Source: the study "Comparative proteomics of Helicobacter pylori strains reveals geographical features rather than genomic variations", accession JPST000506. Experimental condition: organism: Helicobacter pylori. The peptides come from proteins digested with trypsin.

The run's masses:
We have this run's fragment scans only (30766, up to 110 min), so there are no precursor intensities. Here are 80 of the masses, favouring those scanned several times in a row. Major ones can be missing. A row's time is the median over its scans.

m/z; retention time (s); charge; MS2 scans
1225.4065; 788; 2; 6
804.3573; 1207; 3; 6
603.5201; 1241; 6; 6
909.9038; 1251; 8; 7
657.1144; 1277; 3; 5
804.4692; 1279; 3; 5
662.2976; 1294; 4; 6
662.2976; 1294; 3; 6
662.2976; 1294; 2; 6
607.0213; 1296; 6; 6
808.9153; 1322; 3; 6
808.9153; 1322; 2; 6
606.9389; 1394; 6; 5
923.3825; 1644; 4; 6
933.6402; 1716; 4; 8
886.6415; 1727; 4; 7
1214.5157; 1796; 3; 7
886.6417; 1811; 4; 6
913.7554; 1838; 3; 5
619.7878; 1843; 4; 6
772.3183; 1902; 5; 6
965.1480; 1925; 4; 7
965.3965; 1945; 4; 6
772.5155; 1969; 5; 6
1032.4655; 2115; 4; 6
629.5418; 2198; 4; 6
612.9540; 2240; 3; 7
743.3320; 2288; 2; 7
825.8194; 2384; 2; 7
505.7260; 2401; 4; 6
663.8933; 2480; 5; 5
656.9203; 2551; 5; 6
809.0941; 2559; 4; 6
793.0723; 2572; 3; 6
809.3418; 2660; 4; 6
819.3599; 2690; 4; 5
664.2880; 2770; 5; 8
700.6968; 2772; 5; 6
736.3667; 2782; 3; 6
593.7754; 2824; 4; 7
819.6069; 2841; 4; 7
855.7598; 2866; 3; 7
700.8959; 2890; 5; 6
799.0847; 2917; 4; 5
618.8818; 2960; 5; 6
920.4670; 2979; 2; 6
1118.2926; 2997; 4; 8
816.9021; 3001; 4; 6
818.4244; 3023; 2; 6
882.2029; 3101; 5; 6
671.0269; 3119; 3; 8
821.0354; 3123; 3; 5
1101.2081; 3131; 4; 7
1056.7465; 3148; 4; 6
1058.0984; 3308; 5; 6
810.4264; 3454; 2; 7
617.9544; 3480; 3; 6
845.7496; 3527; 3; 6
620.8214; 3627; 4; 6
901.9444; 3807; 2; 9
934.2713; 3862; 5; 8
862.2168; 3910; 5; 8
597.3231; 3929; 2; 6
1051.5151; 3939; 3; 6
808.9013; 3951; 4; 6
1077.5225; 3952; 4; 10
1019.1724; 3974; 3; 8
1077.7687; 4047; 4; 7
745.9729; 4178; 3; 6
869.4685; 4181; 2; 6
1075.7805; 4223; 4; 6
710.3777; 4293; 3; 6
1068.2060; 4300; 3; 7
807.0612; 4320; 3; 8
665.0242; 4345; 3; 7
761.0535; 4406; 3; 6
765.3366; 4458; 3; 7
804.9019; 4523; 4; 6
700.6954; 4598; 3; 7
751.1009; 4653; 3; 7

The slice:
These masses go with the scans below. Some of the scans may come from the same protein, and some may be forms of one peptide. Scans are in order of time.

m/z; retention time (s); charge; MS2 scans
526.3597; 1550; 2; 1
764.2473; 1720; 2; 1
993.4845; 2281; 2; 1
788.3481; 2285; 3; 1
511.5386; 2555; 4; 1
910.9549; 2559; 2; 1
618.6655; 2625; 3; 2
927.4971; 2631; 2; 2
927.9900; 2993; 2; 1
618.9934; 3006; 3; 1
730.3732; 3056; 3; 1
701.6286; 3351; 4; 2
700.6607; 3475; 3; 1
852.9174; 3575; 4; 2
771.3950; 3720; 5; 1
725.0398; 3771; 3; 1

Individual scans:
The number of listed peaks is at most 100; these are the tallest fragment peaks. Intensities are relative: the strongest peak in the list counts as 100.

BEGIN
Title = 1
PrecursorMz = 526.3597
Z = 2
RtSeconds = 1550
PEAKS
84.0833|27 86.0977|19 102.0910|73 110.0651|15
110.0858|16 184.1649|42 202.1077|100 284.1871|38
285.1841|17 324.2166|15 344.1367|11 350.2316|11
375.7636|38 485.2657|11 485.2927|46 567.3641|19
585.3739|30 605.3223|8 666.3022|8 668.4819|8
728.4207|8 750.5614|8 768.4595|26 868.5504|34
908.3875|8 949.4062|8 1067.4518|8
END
Peak assignments: -
Call: no reliable match

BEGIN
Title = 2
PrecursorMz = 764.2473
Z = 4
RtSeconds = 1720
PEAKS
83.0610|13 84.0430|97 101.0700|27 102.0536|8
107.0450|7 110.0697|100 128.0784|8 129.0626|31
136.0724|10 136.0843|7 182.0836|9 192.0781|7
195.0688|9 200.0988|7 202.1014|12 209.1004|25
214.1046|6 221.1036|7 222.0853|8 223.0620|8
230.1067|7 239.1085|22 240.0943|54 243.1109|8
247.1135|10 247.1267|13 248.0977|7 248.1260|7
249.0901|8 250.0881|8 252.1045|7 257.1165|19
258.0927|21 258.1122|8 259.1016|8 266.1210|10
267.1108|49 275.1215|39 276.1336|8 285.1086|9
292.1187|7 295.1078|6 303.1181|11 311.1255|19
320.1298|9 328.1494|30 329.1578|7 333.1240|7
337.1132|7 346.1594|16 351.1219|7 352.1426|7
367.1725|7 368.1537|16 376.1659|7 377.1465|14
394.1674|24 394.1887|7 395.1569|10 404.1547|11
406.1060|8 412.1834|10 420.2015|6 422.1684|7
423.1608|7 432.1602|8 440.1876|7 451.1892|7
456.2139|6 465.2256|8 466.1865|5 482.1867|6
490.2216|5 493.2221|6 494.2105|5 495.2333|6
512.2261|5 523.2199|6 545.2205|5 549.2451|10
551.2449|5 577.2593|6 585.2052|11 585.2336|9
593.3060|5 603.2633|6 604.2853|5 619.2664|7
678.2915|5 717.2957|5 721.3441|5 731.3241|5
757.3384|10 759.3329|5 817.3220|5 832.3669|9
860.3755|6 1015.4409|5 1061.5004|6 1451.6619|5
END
Peak assignments: -
Call: no peptide assigned

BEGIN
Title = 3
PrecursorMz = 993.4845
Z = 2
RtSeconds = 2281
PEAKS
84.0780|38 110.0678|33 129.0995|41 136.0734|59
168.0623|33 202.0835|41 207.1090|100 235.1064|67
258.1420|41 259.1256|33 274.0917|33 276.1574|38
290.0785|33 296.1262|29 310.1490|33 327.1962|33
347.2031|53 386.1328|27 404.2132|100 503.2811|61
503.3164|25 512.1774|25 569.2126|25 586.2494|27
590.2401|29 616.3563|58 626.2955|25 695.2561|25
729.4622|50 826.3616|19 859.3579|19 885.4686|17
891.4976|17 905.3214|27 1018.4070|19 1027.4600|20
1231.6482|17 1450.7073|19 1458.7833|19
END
Peak assignments:
- 276.1574: y2 +EK
- 347.2031: y3 +A
- 404.2132: y4 +G
- 503.2811: y5 +V
- 616.3563: y6 +I
- 729.4622: y7 +L
- 1231.6482: y11
- 826.3616: y15(2+)
- 235.1064: b2 +AY
- 129.0995: y1-18
- 258.1420: y2-18
- 259.1256: y2-17
- 207.1090: a2
- 290.0785: int(C[+57.0215]E)
- 327.1962: int(NVL)
- 84.0780: imm(K-17)
- 136.0734: imm(Y)
Call: AYVESGM[+15.9949]C[+57.0215]ENVLIVGAEK with an M+1 precursor [0.99]
From: Beta-ketoacyl-[acyl-carrier-protein] synthase III (fabH, A0AAW9KNH3)

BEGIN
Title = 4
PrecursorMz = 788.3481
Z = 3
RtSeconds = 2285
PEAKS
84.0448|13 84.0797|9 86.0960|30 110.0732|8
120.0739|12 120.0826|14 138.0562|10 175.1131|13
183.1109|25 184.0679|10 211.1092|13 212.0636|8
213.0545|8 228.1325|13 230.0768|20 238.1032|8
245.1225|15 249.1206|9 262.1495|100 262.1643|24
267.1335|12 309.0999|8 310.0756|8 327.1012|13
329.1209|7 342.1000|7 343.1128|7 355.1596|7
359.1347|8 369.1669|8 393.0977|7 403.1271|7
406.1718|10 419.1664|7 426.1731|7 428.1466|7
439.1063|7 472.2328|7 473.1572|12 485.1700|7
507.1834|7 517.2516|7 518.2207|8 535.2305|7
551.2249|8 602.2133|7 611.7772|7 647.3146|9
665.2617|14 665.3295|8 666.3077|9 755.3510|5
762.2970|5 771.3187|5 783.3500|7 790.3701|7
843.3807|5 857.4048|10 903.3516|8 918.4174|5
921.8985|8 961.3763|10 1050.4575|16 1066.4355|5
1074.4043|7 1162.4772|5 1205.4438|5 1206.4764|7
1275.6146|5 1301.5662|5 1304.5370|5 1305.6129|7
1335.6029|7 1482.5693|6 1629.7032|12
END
Peak assignments:
- 175.1131: y1 +R
- 262.1495: y2 +S
- 551.2249: y5 +SSD
- 665.2617: y6 +N
- 1050.4575: y9 +NRD
- 611.7772: y11(2+) +GD
- 1335.6029: y12 +I
- 1482.5693: y13 +M[+15.9949]
- 1629.7032: y14 +F
- 228.1325: b2 +IN
- 245.1225: y2-17
- 762.2970: y7-18
- 918.4174: y8-18
- 1205.4438: y11-17
- 211.1092: b2-17
- 783.3500: b13-17(2+)
- 473.1572: int(NNDE)
- 84.0448: imm(E-18)
- 86.0960: imm(L/I)
- 120.0826: imm(F)
Call: INNDEFFM[+15.9949]IGDNRDNSSDSR with an M+1 precursor [0.45]; alternatively INDDEFFM[+15.9949]IGDNRDNSSDSR [0.45]
Different peptides fit this precursor.

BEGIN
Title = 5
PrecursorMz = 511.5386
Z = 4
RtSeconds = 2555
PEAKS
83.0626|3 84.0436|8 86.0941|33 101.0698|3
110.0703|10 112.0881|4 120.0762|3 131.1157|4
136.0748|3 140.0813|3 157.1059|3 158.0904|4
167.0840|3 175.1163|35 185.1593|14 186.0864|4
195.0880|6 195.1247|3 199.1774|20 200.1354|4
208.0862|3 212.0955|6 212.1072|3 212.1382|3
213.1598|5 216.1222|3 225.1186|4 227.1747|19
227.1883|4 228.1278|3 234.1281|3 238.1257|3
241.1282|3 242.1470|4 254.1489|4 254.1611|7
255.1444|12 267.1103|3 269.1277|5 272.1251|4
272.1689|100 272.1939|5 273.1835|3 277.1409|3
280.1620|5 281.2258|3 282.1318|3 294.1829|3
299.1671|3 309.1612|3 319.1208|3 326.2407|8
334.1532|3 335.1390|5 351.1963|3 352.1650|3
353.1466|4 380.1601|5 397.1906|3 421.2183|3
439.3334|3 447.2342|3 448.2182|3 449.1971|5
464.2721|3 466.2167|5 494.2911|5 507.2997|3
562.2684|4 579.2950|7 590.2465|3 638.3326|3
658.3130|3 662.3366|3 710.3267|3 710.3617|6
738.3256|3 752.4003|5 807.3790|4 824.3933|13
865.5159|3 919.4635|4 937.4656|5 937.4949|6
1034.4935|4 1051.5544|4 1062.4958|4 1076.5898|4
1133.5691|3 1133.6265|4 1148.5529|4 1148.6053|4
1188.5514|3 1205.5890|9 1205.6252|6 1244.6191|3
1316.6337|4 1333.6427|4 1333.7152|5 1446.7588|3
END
Peak assignments:
- 175.1163: y1 +R
- 272.1689: y2 +P
- 710.3617: y12(2+)
- 227.1747: b2 +IL
- 326.2407: b3 +V
- 439.3334: b4 +I
- 157.1059: y1-18
- 158.0904: y1-17
- 254.1611: y2-18
- 255.1444: y2-17
- 662.3366: y5-18
- 199.1774: a2
- 185.1593: int(LV-28)
- 186.0864: int(QG)
- 195.0880: int(GH)
- 200.1354: int(NL-28)
- 213.1598: int(LV)
- 228.1278: int(NL)
- 242.1470: int(IQ)
- 299.1671: int(IQG)
- 464.2721: int(LGHR)
- 466.2167: int(GHRD)
- 84.0436: imm(Q-17)
- 86.0941: imm(L/I)
- 101.0698: imm(Q)
- 110.0703: imm(H)
- 112.0881: imm(R-17)
Call: ILVIQGPNLNMLGHRDPR [0.90]
From: 3-dehydroquinate dehydratase (aroQ, Q48255)

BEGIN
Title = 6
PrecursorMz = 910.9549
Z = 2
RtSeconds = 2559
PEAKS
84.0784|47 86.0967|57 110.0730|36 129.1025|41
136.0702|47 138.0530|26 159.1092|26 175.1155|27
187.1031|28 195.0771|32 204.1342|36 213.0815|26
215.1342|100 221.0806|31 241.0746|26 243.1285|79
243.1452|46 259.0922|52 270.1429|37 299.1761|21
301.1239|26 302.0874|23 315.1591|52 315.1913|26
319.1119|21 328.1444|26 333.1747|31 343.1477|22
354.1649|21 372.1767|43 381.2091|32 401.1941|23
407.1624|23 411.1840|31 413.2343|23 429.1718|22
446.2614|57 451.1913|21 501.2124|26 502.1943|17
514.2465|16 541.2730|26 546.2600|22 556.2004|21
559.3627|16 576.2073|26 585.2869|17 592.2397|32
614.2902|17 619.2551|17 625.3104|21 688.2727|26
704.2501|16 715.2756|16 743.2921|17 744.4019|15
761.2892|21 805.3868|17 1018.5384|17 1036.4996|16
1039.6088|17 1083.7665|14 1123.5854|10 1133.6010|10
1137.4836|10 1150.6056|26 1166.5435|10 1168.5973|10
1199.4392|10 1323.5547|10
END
Peak assignments:
- 204.1342: y2 +GK
- 333.1747: y3 +E
- 446.2614: y4 +I
- 559.3627: y5 +I
- 744.4019: y7 +NA
- 1036.4996: y9 +YE
- 1150.6056: y10 +N
- 243.1285: b2 +IE
- 372.1767: b3 +E
- 129.1025: y1-18
- 187.1031: y2-17
- 315.1591: y3-18
- 1018.5384: y9-18
- 354.1649: b3-18
- 215.1342: a2
- 299.1761: int(NAI)
- 407.1624: int(ENY)
- 413.2343: int(IIEG)
- 84.0784: imm(K-17)
- 86.0967: imm(L/I)
Call: IEELGENYENAIIEGK [0.99]
From: Small ribosomal subunit protein bS1 (rpsA, P56008)

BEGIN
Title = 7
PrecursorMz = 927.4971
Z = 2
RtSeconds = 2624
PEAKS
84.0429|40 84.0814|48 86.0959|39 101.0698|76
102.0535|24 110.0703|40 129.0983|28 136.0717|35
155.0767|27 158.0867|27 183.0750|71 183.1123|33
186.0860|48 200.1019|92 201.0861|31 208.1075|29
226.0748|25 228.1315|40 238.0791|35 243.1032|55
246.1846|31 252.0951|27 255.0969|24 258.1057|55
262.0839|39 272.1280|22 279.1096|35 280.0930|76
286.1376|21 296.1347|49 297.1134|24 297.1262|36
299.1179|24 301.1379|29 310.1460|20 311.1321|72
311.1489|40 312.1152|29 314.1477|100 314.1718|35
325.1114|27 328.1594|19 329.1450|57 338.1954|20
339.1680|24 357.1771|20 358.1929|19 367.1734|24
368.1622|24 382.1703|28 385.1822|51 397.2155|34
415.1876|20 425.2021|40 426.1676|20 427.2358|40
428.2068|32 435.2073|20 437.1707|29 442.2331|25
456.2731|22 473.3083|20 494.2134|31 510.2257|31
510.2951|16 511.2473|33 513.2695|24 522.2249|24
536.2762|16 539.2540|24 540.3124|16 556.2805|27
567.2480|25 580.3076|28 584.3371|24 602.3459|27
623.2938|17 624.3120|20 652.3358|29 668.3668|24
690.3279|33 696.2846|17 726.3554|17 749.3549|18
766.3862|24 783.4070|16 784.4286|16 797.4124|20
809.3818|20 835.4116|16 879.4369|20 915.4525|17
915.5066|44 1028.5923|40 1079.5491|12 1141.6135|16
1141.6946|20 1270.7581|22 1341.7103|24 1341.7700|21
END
Peak assignments:
- 246.1846: y2 +VK
- 473.3083: y4 +QV
- 602.3459: y5 +E
- 915.5066: y8 +NQA
- 1028.5923: y9 +L
- 1141.6946: y10 +I
- 1341.7103: y12 +AE
- 186.0860: b2 +NA
- 314.1477: b3 +Q
- 385.1822: b4 +A
- 456.2731: y4-17
- 584.3371: y5-18
- 783.4070: y7-18
- 784.4286: y7-17
- 296.1347: b3-18
- 297.1134: b3-17
- 367.1734: b4-18
- 368.1622: b4-17
- 567.2480: b6-17
- 696.2846: b7-17
- 809.3818: b8-17
- 158.0867: a2
- 311.1321: int(QAE-18)
- 314.1718: int(AEI)
- 328.1594: int(QAQ)
- 329.1450: int(QAE)
- 339.1680: int(EQV-18)
- 357.1771: int(EQV)
- 427.2358: int(LNQA)
- 442.2331: int(QAEI)
- 84.0429: imm(E-18)
- 84.0814: imm(K-17)
- 86.0959: imm(L/I)
- 101.0698: imm(Q)
- 102.0535: imm(E)
Call: NAQAQAEILNQAEQVVK [0.99]
From: Helicobacter outer membrane protein (HPATCC43504_01085, A0AAD1DB28)

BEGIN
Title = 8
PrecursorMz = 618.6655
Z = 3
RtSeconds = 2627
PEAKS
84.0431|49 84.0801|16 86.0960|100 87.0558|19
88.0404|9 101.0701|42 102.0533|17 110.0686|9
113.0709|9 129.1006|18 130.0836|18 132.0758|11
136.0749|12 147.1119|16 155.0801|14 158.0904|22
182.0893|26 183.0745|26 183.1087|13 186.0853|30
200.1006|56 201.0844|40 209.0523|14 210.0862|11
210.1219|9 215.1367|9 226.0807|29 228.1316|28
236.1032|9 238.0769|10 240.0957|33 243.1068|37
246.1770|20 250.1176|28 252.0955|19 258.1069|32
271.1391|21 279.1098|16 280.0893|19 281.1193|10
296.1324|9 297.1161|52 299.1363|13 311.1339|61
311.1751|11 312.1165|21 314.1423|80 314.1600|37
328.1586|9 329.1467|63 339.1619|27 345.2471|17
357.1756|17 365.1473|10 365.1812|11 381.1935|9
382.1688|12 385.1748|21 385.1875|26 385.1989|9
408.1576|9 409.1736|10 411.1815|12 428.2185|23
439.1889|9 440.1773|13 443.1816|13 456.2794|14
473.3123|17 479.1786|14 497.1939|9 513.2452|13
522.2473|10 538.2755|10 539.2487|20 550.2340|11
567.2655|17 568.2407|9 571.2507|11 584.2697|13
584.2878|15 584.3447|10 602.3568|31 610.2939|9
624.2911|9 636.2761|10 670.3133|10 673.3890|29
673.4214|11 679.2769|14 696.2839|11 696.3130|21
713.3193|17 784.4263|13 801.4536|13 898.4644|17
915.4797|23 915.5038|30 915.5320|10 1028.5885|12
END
The same neutral mass as scan 7, in a different charge state and at about the same time. The peaks in common include scan 7's b2, b3, b4, y2, y4, y5 and y9.
Peak assignments:
- 147.1119: y1 +K
- 246.1770: y2 +V
- 345.2471: y3 +V
- 473.3123: y4 +Q
- 602.3568: y5 +E
- 673.3890: y6 +A
- 801.4536: y7 +Q
- 915.4797: y8 +N
- 1028.5885: y9 +L
- 186.0853: b2 +NA
- 314.1423: b3 +Q
- 385.1875: b4 +A
- 513.2452: b5 +Q
- 584.2697: b6 +A
- 713.3193: b7 +E
- 129.1006: y1-18
- 130.0836: y1-17
- 456.2794: y4-17
- 584.3447: y5-18
- 784.4263: y7-17
- 898.4644: y8-17
- 296.1324: b3-18
- 297.1161: b3-17
- 567.2655: b6-17
- 696.2839: b7-17
- 87.0558: a1
- 158.0904: a2
- 271.1391: int(AQA)
- 311.1339: int(QAE-18)
- 328.1586: int(QAQ)
- 329.1467: int(QAE)
- 339.1619: int(EQV-18)
- 357.1756: int(EQV)
- 428.2185: int(AEQV)
- 443.1816: int(NQAE)
- 84.0431: imm(E-18)
- 84.0801: imm(K-17)
- 86.0960: imm(L/I)
- 101.0701: imm(Q)
- 102.0533: imm(E)
Call: NAQAQAEILNQAEQVVK [0.99]
From: Helicobacter outer membrane protein (HPATCC43504_01085, A0AAD1DB28)

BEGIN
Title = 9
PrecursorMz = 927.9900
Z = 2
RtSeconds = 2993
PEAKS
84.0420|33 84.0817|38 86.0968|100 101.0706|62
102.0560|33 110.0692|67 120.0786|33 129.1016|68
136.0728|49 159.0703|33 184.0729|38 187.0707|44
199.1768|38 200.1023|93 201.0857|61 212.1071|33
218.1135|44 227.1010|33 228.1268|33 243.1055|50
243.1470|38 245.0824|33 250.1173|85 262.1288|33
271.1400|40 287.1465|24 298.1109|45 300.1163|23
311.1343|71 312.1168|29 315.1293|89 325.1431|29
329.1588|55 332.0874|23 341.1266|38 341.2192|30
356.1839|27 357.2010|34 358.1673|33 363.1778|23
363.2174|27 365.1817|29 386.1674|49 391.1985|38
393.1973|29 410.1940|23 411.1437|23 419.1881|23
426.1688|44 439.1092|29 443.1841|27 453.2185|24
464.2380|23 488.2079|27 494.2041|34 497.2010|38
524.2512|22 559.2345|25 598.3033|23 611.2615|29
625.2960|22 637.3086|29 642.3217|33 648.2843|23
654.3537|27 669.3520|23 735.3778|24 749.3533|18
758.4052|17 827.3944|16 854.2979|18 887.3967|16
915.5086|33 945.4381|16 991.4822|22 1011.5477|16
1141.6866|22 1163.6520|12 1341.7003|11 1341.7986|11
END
Against scan 7, the neutral mass is about 0.99 Da heavier. The peaks in common include that scan's y8, y10 and y12. Shifted by that mass: that scan's b2 to 187.0707, b3 to 315.1293, b4 to 386.1674.
Peak assignments:
- 915.5086: y8
- 1141.6866: y10 +IL
- 1341.7003: y12 +AE
- 735.3778: y13(2+) +Q
- 187.0707: b2 +N[+0.9840]A
- 315.1293: b3 +Q
- 386.1674: b4 +A
- 827.3944: b8
- 129.1016: y1-18
- 1011.5477: y9-17
- 298.1109: b3-17
- 497.2010: b5-17
- 159.0703: a2
- 358.1673: a4
- 84.0420: imm(E-18)
- 84.0817: imm(K-17)
- 86.0968: imm(L/I)
- 101.0706: imm(Q)
- 102.0560: imm(E)
Call: N[+0.9840]AQAQAEILNQAEQVVK [0.80]; alternatively something unlisted [0.20]
From: Helicobacter outer membrane protein (HPATCC43504_01085, A0AAD1DB28), if the peptide is right

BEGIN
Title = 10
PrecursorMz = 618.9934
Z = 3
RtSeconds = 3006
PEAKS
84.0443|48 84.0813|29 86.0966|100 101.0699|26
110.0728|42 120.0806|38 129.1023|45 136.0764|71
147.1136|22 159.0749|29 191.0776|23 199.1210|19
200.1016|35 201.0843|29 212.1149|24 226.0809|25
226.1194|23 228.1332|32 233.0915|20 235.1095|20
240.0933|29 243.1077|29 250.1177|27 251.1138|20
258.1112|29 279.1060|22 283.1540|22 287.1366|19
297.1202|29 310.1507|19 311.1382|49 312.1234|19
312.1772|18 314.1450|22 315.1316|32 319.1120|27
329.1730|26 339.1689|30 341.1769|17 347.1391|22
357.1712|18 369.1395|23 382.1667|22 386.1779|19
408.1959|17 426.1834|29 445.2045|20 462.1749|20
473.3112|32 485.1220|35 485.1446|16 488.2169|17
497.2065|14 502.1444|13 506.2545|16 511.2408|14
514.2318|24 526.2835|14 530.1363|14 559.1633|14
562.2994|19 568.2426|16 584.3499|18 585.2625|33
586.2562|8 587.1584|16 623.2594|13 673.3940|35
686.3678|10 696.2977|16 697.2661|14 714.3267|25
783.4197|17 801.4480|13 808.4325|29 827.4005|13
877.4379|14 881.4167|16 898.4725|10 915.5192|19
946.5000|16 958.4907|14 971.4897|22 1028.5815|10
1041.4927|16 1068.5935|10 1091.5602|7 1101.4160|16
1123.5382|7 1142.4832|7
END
Compared with scan 7, the neutral mass is about 0.98 Da heavier. Recurring here: scan 7's y4, y8 and y9. Shifted by that mass: that scan's b3 to 315.1316.
Peak assignments:
- 147.1136: y1 +K
- 473.3112: y4 +QVV
- 673.3940: y6 +AE
- 801.4480: y7 +Q
- 915.5192: y8 +N
- 1028.5815: y9 +L
- 315.1316: b3 +N[+0.9840]AQ
- 386.1779: b4 +A
- 514.2318: b5 +Q
- 585.2625: b6 +A
- 714.3267: b7 +E
- 827.4005: b8 +I
- 129.1023: y1-18
- 584.3499: y5-18
- 898.4725: y8-17
- 297.1202: b3-18
- 369.1395: b4-17
- 497.2065: b5-17
- 568.2426: b6-17
- 696.2977: b7-18
- 697.2661: b7-17
- 159.0749: a2
- 287.1366: a3
- 314.1450: int(NQA)
- 84.0443: imm(E-18)
- 84.0813: imm(K-17)
- 86.0966: imm(L/I)
- 101.0699: imm(Q)
- 586.2562: b6 isotope
Call: N[+0.9840]AQAQAEILNQAEQVVK [0.85]; alternatively NAQ[+0.9840]AQAEILNQAEQVVK [0.10]
Same sequence; the site is what is uncertain.
From: Helicobacter outer membrane protein (HPATCC43504_01085, A0AAD1DB28)

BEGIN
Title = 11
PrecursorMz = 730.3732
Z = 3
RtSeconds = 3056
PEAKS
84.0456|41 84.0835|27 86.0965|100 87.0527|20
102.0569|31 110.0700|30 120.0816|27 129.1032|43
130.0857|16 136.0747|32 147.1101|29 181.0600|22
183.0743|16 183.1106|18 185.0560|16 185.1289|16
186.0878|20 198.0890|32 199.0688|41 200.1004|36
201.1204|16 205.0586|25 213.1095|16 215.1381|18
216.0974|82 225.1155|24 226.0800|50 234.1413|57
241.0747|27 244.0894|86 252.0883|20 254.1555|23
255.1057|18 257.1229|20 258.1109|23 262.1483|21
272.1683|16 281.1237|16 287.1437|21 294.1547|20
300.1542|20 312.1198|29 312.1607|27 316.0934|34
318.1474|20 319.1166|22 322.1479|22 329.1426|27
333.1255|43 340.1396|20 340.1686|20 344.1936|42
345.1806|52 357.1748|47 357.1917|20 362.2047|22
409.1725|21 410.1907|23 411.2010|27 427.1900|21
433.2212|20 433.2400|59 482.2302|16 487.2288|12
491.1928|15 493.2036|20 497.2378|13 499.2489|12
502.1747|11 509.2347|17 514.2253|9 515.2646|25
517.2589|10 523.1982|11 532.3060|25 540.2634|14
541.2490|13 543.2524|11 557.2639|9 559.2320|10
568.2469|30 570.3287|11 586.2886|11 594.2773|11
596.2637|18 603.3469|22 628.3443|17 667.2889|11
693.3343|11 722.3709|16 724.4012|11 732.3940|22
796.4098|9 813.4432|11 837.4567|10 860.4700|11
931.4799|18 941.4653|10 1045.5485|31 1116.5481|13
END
Peak assignments:
- 147.1101: y1 +K
- 234.1413: y2 +S
- 362.2047: y3 +Q
- 433.2400: y4 +A
- 532.3060: y5 +V
- 603.3469: y6 +A
- 732.3940: y7 +E
- 860.4700: y8 +Q
- 931.4799: y9 +A
- 1045.5485: y10 +N
- 1116.5481: y11 +A
- 244.0894: b2 +NE
- 357.1748: b3 +I
- 515.2646: b5 +SA
- 628.3443: b6 +I
- 129.1032: y1-18
- 130.0857: y1-17
- 344.1936: y3-18
- 345.1806: y3-17
- 226.0800: b2-18
- 340.1396: b3-17
- 427.1900: b4-17
- 497.2378: b5-18
- 796.4098: b8-17
- 87.0527: a1
- 216.0974: a2
- 257.1229: int(ANA)
- 300.1542: int(EAV)
- 318.1474: int(GM[+15.9949]I)
- 329.1426: int(AQE)
- 333.1255: int(QGM[+15.9949])
- 84.0456: imm(E-18)
- 84.0835: imm(K-17)
- 86.0965: imm(L/I)
- 102.0569: imm(E)
Call: NEISAIQGM[+15.9949]IANAQEAVAQSK [0.99]
From: Helicobacter outer membrane protein (HPATCC43504_01085, A0AAD1DB28)

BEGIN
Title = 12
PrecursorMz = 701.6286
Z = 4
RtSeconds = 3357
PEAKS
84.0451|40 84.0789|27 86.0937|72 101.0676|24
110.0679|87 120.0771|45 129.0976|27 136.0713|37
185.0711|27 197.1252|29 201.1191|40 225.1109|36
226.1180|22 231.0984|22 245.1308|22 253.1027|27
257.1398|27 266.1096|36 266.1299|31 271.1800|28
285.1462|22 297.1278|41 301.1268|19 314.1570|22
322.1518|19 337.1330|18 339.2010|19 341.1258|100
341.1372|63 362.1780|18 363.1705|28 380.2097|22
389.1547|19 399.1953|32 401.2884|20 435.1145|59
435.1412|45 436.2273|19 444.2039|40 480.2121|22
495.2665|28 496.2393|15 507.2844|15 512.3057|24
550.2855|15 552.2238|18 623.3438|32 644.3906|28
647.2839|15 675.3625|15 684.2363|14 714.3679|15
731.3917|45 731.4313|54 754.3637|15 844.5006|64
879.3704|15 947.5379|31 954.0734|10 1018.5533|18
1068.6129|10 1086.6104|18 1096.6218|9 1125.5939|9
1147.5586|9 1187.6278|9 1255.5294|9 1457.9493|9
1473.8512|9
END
Peak assignments:
- 401.2884: y3 +ILR
- 644.3906: y5 +NE
- 731.3917: y6 +S
- 844.5006: y7 +I
- 1086.6104: y9 +EI
- 245.1308: b2 +IM
- 495.2665: b4 +IH
- 623.3438: b5 +Q
- 947.5379: b9
- 1018.5533: b10 +A
- 271.1800: y2-17
- 512.3057: y4-18
- 714.3679: y6-17
- 1068.6129: y9-18
- 339.2010: int(QPL)
- 444.2039: int(ISNE)
- 84.0451: imm(E-18)
- 86.0937: imm(L/I)
Call: IMIHQPLGGAQGQASDIEIISNEILR [0.90]
From: ATP-dependent Clp protease proteolytic subunit (clpP, P56156)

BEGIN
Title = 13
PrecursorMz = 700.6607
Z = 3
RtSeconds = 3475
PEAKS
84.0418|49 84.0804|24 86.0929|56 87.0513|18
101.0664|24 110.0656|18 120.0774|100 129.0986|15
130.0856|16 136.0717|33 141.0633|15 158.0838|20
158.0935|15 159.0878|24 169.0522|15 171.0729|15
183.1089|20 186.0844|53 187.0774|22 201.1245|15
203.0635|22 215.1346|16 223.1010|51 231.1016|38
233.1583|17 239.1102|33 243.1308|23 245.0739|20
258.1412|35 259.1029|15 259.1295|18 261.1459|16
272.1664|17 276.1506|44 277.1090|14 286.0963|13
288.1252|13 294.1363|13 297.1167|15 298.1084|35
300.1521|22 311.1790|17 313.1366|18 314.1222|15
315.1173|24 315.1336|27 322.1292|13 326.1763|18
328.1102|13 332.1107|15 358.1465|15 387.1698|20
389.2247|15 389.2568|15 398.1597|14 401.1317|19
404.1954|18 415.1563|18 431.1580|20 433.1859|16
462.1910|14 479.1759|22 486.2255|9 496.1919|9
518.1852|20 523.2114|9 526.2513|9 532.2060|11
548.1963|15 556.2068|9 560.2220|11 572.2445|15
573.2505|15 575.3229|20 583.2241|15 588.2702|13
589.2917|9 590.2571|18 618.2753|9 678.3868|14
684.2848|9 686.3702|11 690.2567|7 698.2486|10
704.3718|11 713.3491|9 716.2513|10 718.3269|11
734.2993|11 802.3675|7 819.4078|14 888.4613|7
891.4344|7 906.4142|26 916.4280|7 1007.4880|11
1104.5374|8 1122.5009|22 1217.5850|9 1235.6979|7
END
Peak assignments:
- 276.1506: y2 +EK
- 389.2247: y3 +I
- 575.3229: y4 +W
- 704.3718: y5 +E
- 819.4078: y6 +D
- 906.4142: y7 +S
- 1007.4880: y8 +T
- 1122.5009: y9 +D
- 618.2753: y10(2+) +L
- 186.0844: b2 +NA
- 315.1336: b3 +E
- 462.1910: b4 +F
- 590.2571: b5 +Q
- 718.3269: b6 +Q
- 130.0856: y1-17
- 258.1412: y2-18
- 259.1295: y2-17
- 686.3702: y5-18
- 802.3675: y6-17
- 1217.5850: y10-18
- 297.1167: b3-18
- 298.1084: b3-17
- 572.2445: b5-18
- 573.2505: b5-17
- 158.0935: a2
- 332.1107: int(SDE)
- 404.1954: int(FQQ)
- 431.1580: int(DEW)
- 518.1852: int(SDEW)
- 84.0418: imm(E-18)
- 84.0804: imm(K-17)
Call: NAEFQQFLDTSDEWIEK [0.99]
From: Beta-ketoacyl-[acyl-carrier-protein] synthase III (fabH, A0AAW9KNH3)

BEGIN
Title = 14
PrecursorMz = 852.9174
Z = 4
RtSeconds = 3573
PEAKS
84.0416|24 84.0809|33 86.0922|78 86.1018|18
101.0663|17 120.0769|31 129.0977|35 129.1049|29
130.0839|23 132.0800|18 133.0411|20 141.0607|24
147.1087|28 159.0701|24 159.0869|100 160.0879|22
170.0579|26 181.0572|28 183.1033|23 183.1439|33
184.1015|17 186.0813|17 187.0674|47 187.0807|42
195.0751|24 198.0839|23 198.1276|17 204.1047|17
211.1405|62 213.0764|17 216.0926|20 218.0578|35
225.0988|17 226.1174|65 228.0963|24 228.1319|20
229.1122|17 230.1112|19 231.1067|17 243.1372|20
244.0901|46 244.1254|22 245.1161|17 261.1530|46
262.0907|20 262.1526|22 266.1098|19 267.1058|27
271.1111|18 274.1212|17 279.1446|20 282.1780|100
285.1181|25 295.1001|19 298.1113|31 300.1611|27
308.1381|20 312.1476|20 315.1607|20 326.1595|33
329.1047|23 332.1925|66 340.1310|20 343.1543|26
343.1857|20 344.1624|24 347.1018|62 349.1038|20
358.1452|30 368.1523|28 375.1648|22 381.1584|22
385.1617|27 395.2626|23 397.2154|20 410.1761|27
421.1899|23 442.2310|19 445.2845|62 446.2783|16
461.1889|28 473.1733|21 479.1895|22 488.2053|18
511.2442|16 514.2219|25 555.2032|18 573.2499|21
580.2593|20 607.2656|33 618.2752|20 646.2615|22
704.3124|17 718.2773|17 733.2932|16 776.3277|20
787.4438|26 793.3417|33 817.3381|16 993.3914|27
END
Peak assignments:
- 147.1087: y1 +K
- 261.1530: y2 +N
- 332.1925: y3 +A
- 445.2845: y4 +I
- 787.4438: y7 +NEV
- 187.0674: b2 +GE
- 300.1611: b3 +L
- 646.2615: b6 +C[+57.0215]GE
- 793.3417: b7 +F
- 129.1049: y1-18
- 130.0839: y1-17
- 244.1254: y2-17
- 315.1607: y3-17
- 442.2310: y8-17(2+)
- 159.0701: a2
- 84.0809: imm(K-17)
Call: GELC[+57.0215]GEFPLAIWQTGSGTQTNM[+15.9949]NLNEVIANK [0.90]
From: Fumarate hydratase class II (fumC, O25883)

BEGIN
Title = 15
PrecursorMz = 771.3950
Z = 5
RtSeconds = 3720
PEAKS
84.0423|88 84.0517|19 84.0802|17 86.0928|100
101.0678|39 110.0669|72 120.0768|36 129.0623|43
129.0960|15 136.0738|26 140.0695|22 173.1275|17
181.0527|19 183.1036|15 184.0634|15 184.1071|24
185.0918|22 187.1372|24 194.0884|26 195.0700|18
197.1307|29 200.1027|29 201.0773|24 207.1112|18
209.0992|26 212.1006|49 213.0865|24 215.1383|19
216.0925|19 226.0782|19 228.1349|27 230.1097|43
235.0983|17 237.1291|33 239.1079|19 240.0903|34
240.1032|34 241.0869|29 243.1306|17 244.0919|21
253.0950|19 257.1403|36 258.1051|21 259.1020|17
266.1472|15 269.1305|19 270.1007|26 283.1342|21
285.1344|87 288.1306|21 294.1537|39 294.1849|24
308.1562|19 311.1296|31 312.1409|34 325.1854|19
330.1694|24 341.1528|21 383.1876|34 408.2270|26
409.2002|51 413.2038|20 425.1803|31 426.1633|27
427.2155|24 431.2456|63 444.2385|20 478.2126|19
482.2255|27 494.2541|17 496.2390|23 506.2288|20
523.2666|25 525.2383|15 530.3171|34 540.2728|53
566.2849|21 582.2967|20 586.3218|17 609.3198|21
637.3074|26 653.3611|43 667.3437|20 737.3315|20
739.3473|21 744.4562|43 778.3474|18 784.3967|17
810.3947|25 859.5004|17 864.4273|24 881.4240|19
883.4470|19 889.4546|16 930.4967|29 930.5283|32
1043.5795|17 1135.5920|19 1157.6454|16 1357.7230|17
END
Peak assignments:
- 294.1849: y2 +FK
- 431.2456: y3 +H
- 530.3171: y4 +V
- 215.1383: y5(3+) +L
- 744.4562: y6 +T
- 930.4967: y8 +AD
- 1043.5795: y9 +I
- 1157.6454: y10 +N
- 1357.7230: y12 +AE
- 213.0865: b2-18
- 427.2155: b4-18
- 883.4470: b8-17
- 84.0802: imm(K-17)
Call: ETITNLNNSIAHFGTQEQQIQQAENIADTLVHFK [0.90]
From: Adhesin-binding fucosylated histo-blood group antigen (babB, Q7WV90)

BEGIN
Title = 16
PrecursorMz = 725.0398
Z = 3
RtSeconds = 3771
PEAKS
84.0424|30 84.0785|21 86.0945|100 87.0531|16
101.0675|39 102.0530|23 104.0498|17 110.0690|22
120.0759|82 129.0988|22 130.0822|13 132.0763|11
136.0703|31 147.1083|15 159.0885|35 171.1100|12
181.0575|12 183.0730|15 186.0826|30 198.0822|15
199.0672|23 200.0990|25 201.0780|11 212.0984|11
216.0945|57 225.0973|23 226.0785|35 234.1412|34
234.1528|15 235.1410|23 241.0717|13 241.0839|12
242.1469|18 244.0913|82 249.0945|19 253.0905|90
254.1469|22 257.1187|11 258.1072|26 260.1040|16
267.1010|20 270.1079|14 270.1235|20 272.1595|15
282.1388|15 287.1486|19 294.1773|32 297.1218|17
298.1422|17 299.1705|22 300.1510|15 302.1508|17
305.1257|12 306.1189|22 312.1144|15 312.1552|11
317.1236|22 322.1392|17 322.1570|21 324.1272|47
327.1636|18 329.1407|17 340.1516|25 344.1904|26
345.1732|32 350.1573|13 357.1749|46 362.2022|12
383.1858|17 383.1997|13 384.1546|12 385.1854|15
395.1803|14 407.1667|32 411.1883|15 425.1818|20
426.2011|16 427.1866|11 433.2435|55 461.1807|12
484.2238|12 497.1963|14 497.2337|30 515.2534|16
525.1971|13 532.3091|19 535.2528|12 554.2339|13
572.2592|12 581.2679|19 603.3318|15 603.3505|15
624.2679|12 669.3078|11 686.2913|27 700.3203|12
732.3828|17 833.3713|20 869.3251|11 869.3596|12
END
Compared with scan 11, this peptide measures about 16.00 Da lighter. The peaks in common include scan 11's b5, y1, y2, y3, y4, y5, y6 and y7.
Peak assignments:
- 147.1083: y1 +K
- 234.1412: y2 +S
- 362.2022: y3 +Q
- 433.2435: y4 +A
- 532.3091: y5 +V
- 603.3505: y6 +A
- 732.3828: y7 +E
- 244.0913: b2 +NE
- 357.1749: b3 +I
- 515.2534: b5 +SA
- 129.0988: y1-18
- 130.0822: y1-17
- 344.1904: y3-18
- 345.1732: y3-17
- 226.0785: b2-18
- 340.1516: b3-17
- 426.2011: b4-18
- 427.1866: b4-17
- 497.2337: b5-18
- 87.0531: a1
- 216.0945: a2
- 242.1469: int(AVA)
- 254.1469: int(ISA-18)
- 257.1187: int(ANA)
- 272.1595: int(ISA)
- 282.1388: int(EAV-18)
- 299.1705: int(IQG)
- 300.1510: int(EAV)
- 302.1508: int(GMI)
- 317.1236: int(QGM)
- 329.1407: int(AQE)
- 385.1854: int(ANAQ)
- 84.0424: imm(E-18)
- 84.0785: imm(K-17)
- 86.0945: imm(L/I)
- 101.0675: imm(Q)
- 102.0530: imm(E)
Call: NEISAIQGMIANAQEAVAQSK [0.99]
From: Helicobacter outer membrane protein (HPATCC43504_01085, A0AAD1DB28)

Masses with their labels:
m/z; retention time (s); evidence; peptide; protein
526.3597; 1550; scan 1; no label; -
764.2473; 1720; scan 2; no label; -
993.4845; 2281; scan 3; AYVESGM[+15.9949]C[+57.0215]ENVLIVGAEK with an M+1 precursor; fabH
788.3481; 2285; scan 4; INNDEFFM[+15.9949]IGDNRDNSSDSR with an M+1 precursor (only a guess); -
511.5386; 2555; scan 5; ILVIQGPNLNMLGHRDPR; aroQ
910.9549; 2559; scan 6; IEELGENYENAIIEGK; rpsA
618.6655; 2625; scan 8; NAQAQAEILNQAEQVVK; Helicobacter outer membrane protein (A0AAD1DB28)
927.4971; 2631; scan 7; NAQAQAEILNQAEQVVK; Helicobacter outer membrane protein (A0AAD1DB28)
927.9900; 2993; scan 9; N[+0.9840]AQAQAEILNQAEQVVK (uncertain); Helicobacter outer membrane protein (A0AAD1DB28), if the peptide is right
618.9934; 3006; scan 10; N[+0.9840]AQAQAEILNQAEQVVK (site uncertain); Helicobacter outer membrane protein (A0AAD1DB28)
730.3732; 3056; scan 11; NEISAIQGM[+15.9949]IANAQEAVAQSK; Helicobacter outer membrane protein (A0AAD1DB28)
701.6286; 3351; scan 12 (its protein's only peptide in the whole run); IMIHQPLGGAQGQASDIEIISNEILR; clpP (rests on one peptide)
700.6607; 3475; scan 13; NAEFQQFLDTSDEWIEK; fabH
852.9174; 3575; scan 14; GELC[+57.0215]GEFPLAIWQTGSGTQTNM[+15.9949]NLNEVIANK; fumC
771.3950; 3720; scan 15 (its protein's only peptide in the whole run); ETITNLNNSIAHFGTQEQQIQQAENIADTLVHFK; babB (rests on one peptide)
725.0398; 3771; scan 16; NEISAIQGMIANAQEAVAQSK; Helicobacter outer membrane protein (A0AAD1DB28)

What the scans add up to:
- Scans 3 and 13: 2 peptides of Beta-ketoacyl-[acyl-carrier-protein] synthase III (fabH, A0AAW9KNH3). These scans cover residues 21-37 and 127-144 of its 331 residues.
- Scans 7, 8, 10, 11 and 16: 2 peptides of Helicobacter outer membrane protein (HPATCC43504_01085, A0AAD1DB28). These scans cover residues 284-304 and 337-353 of its 693 residues. Scan 9 may belong here too.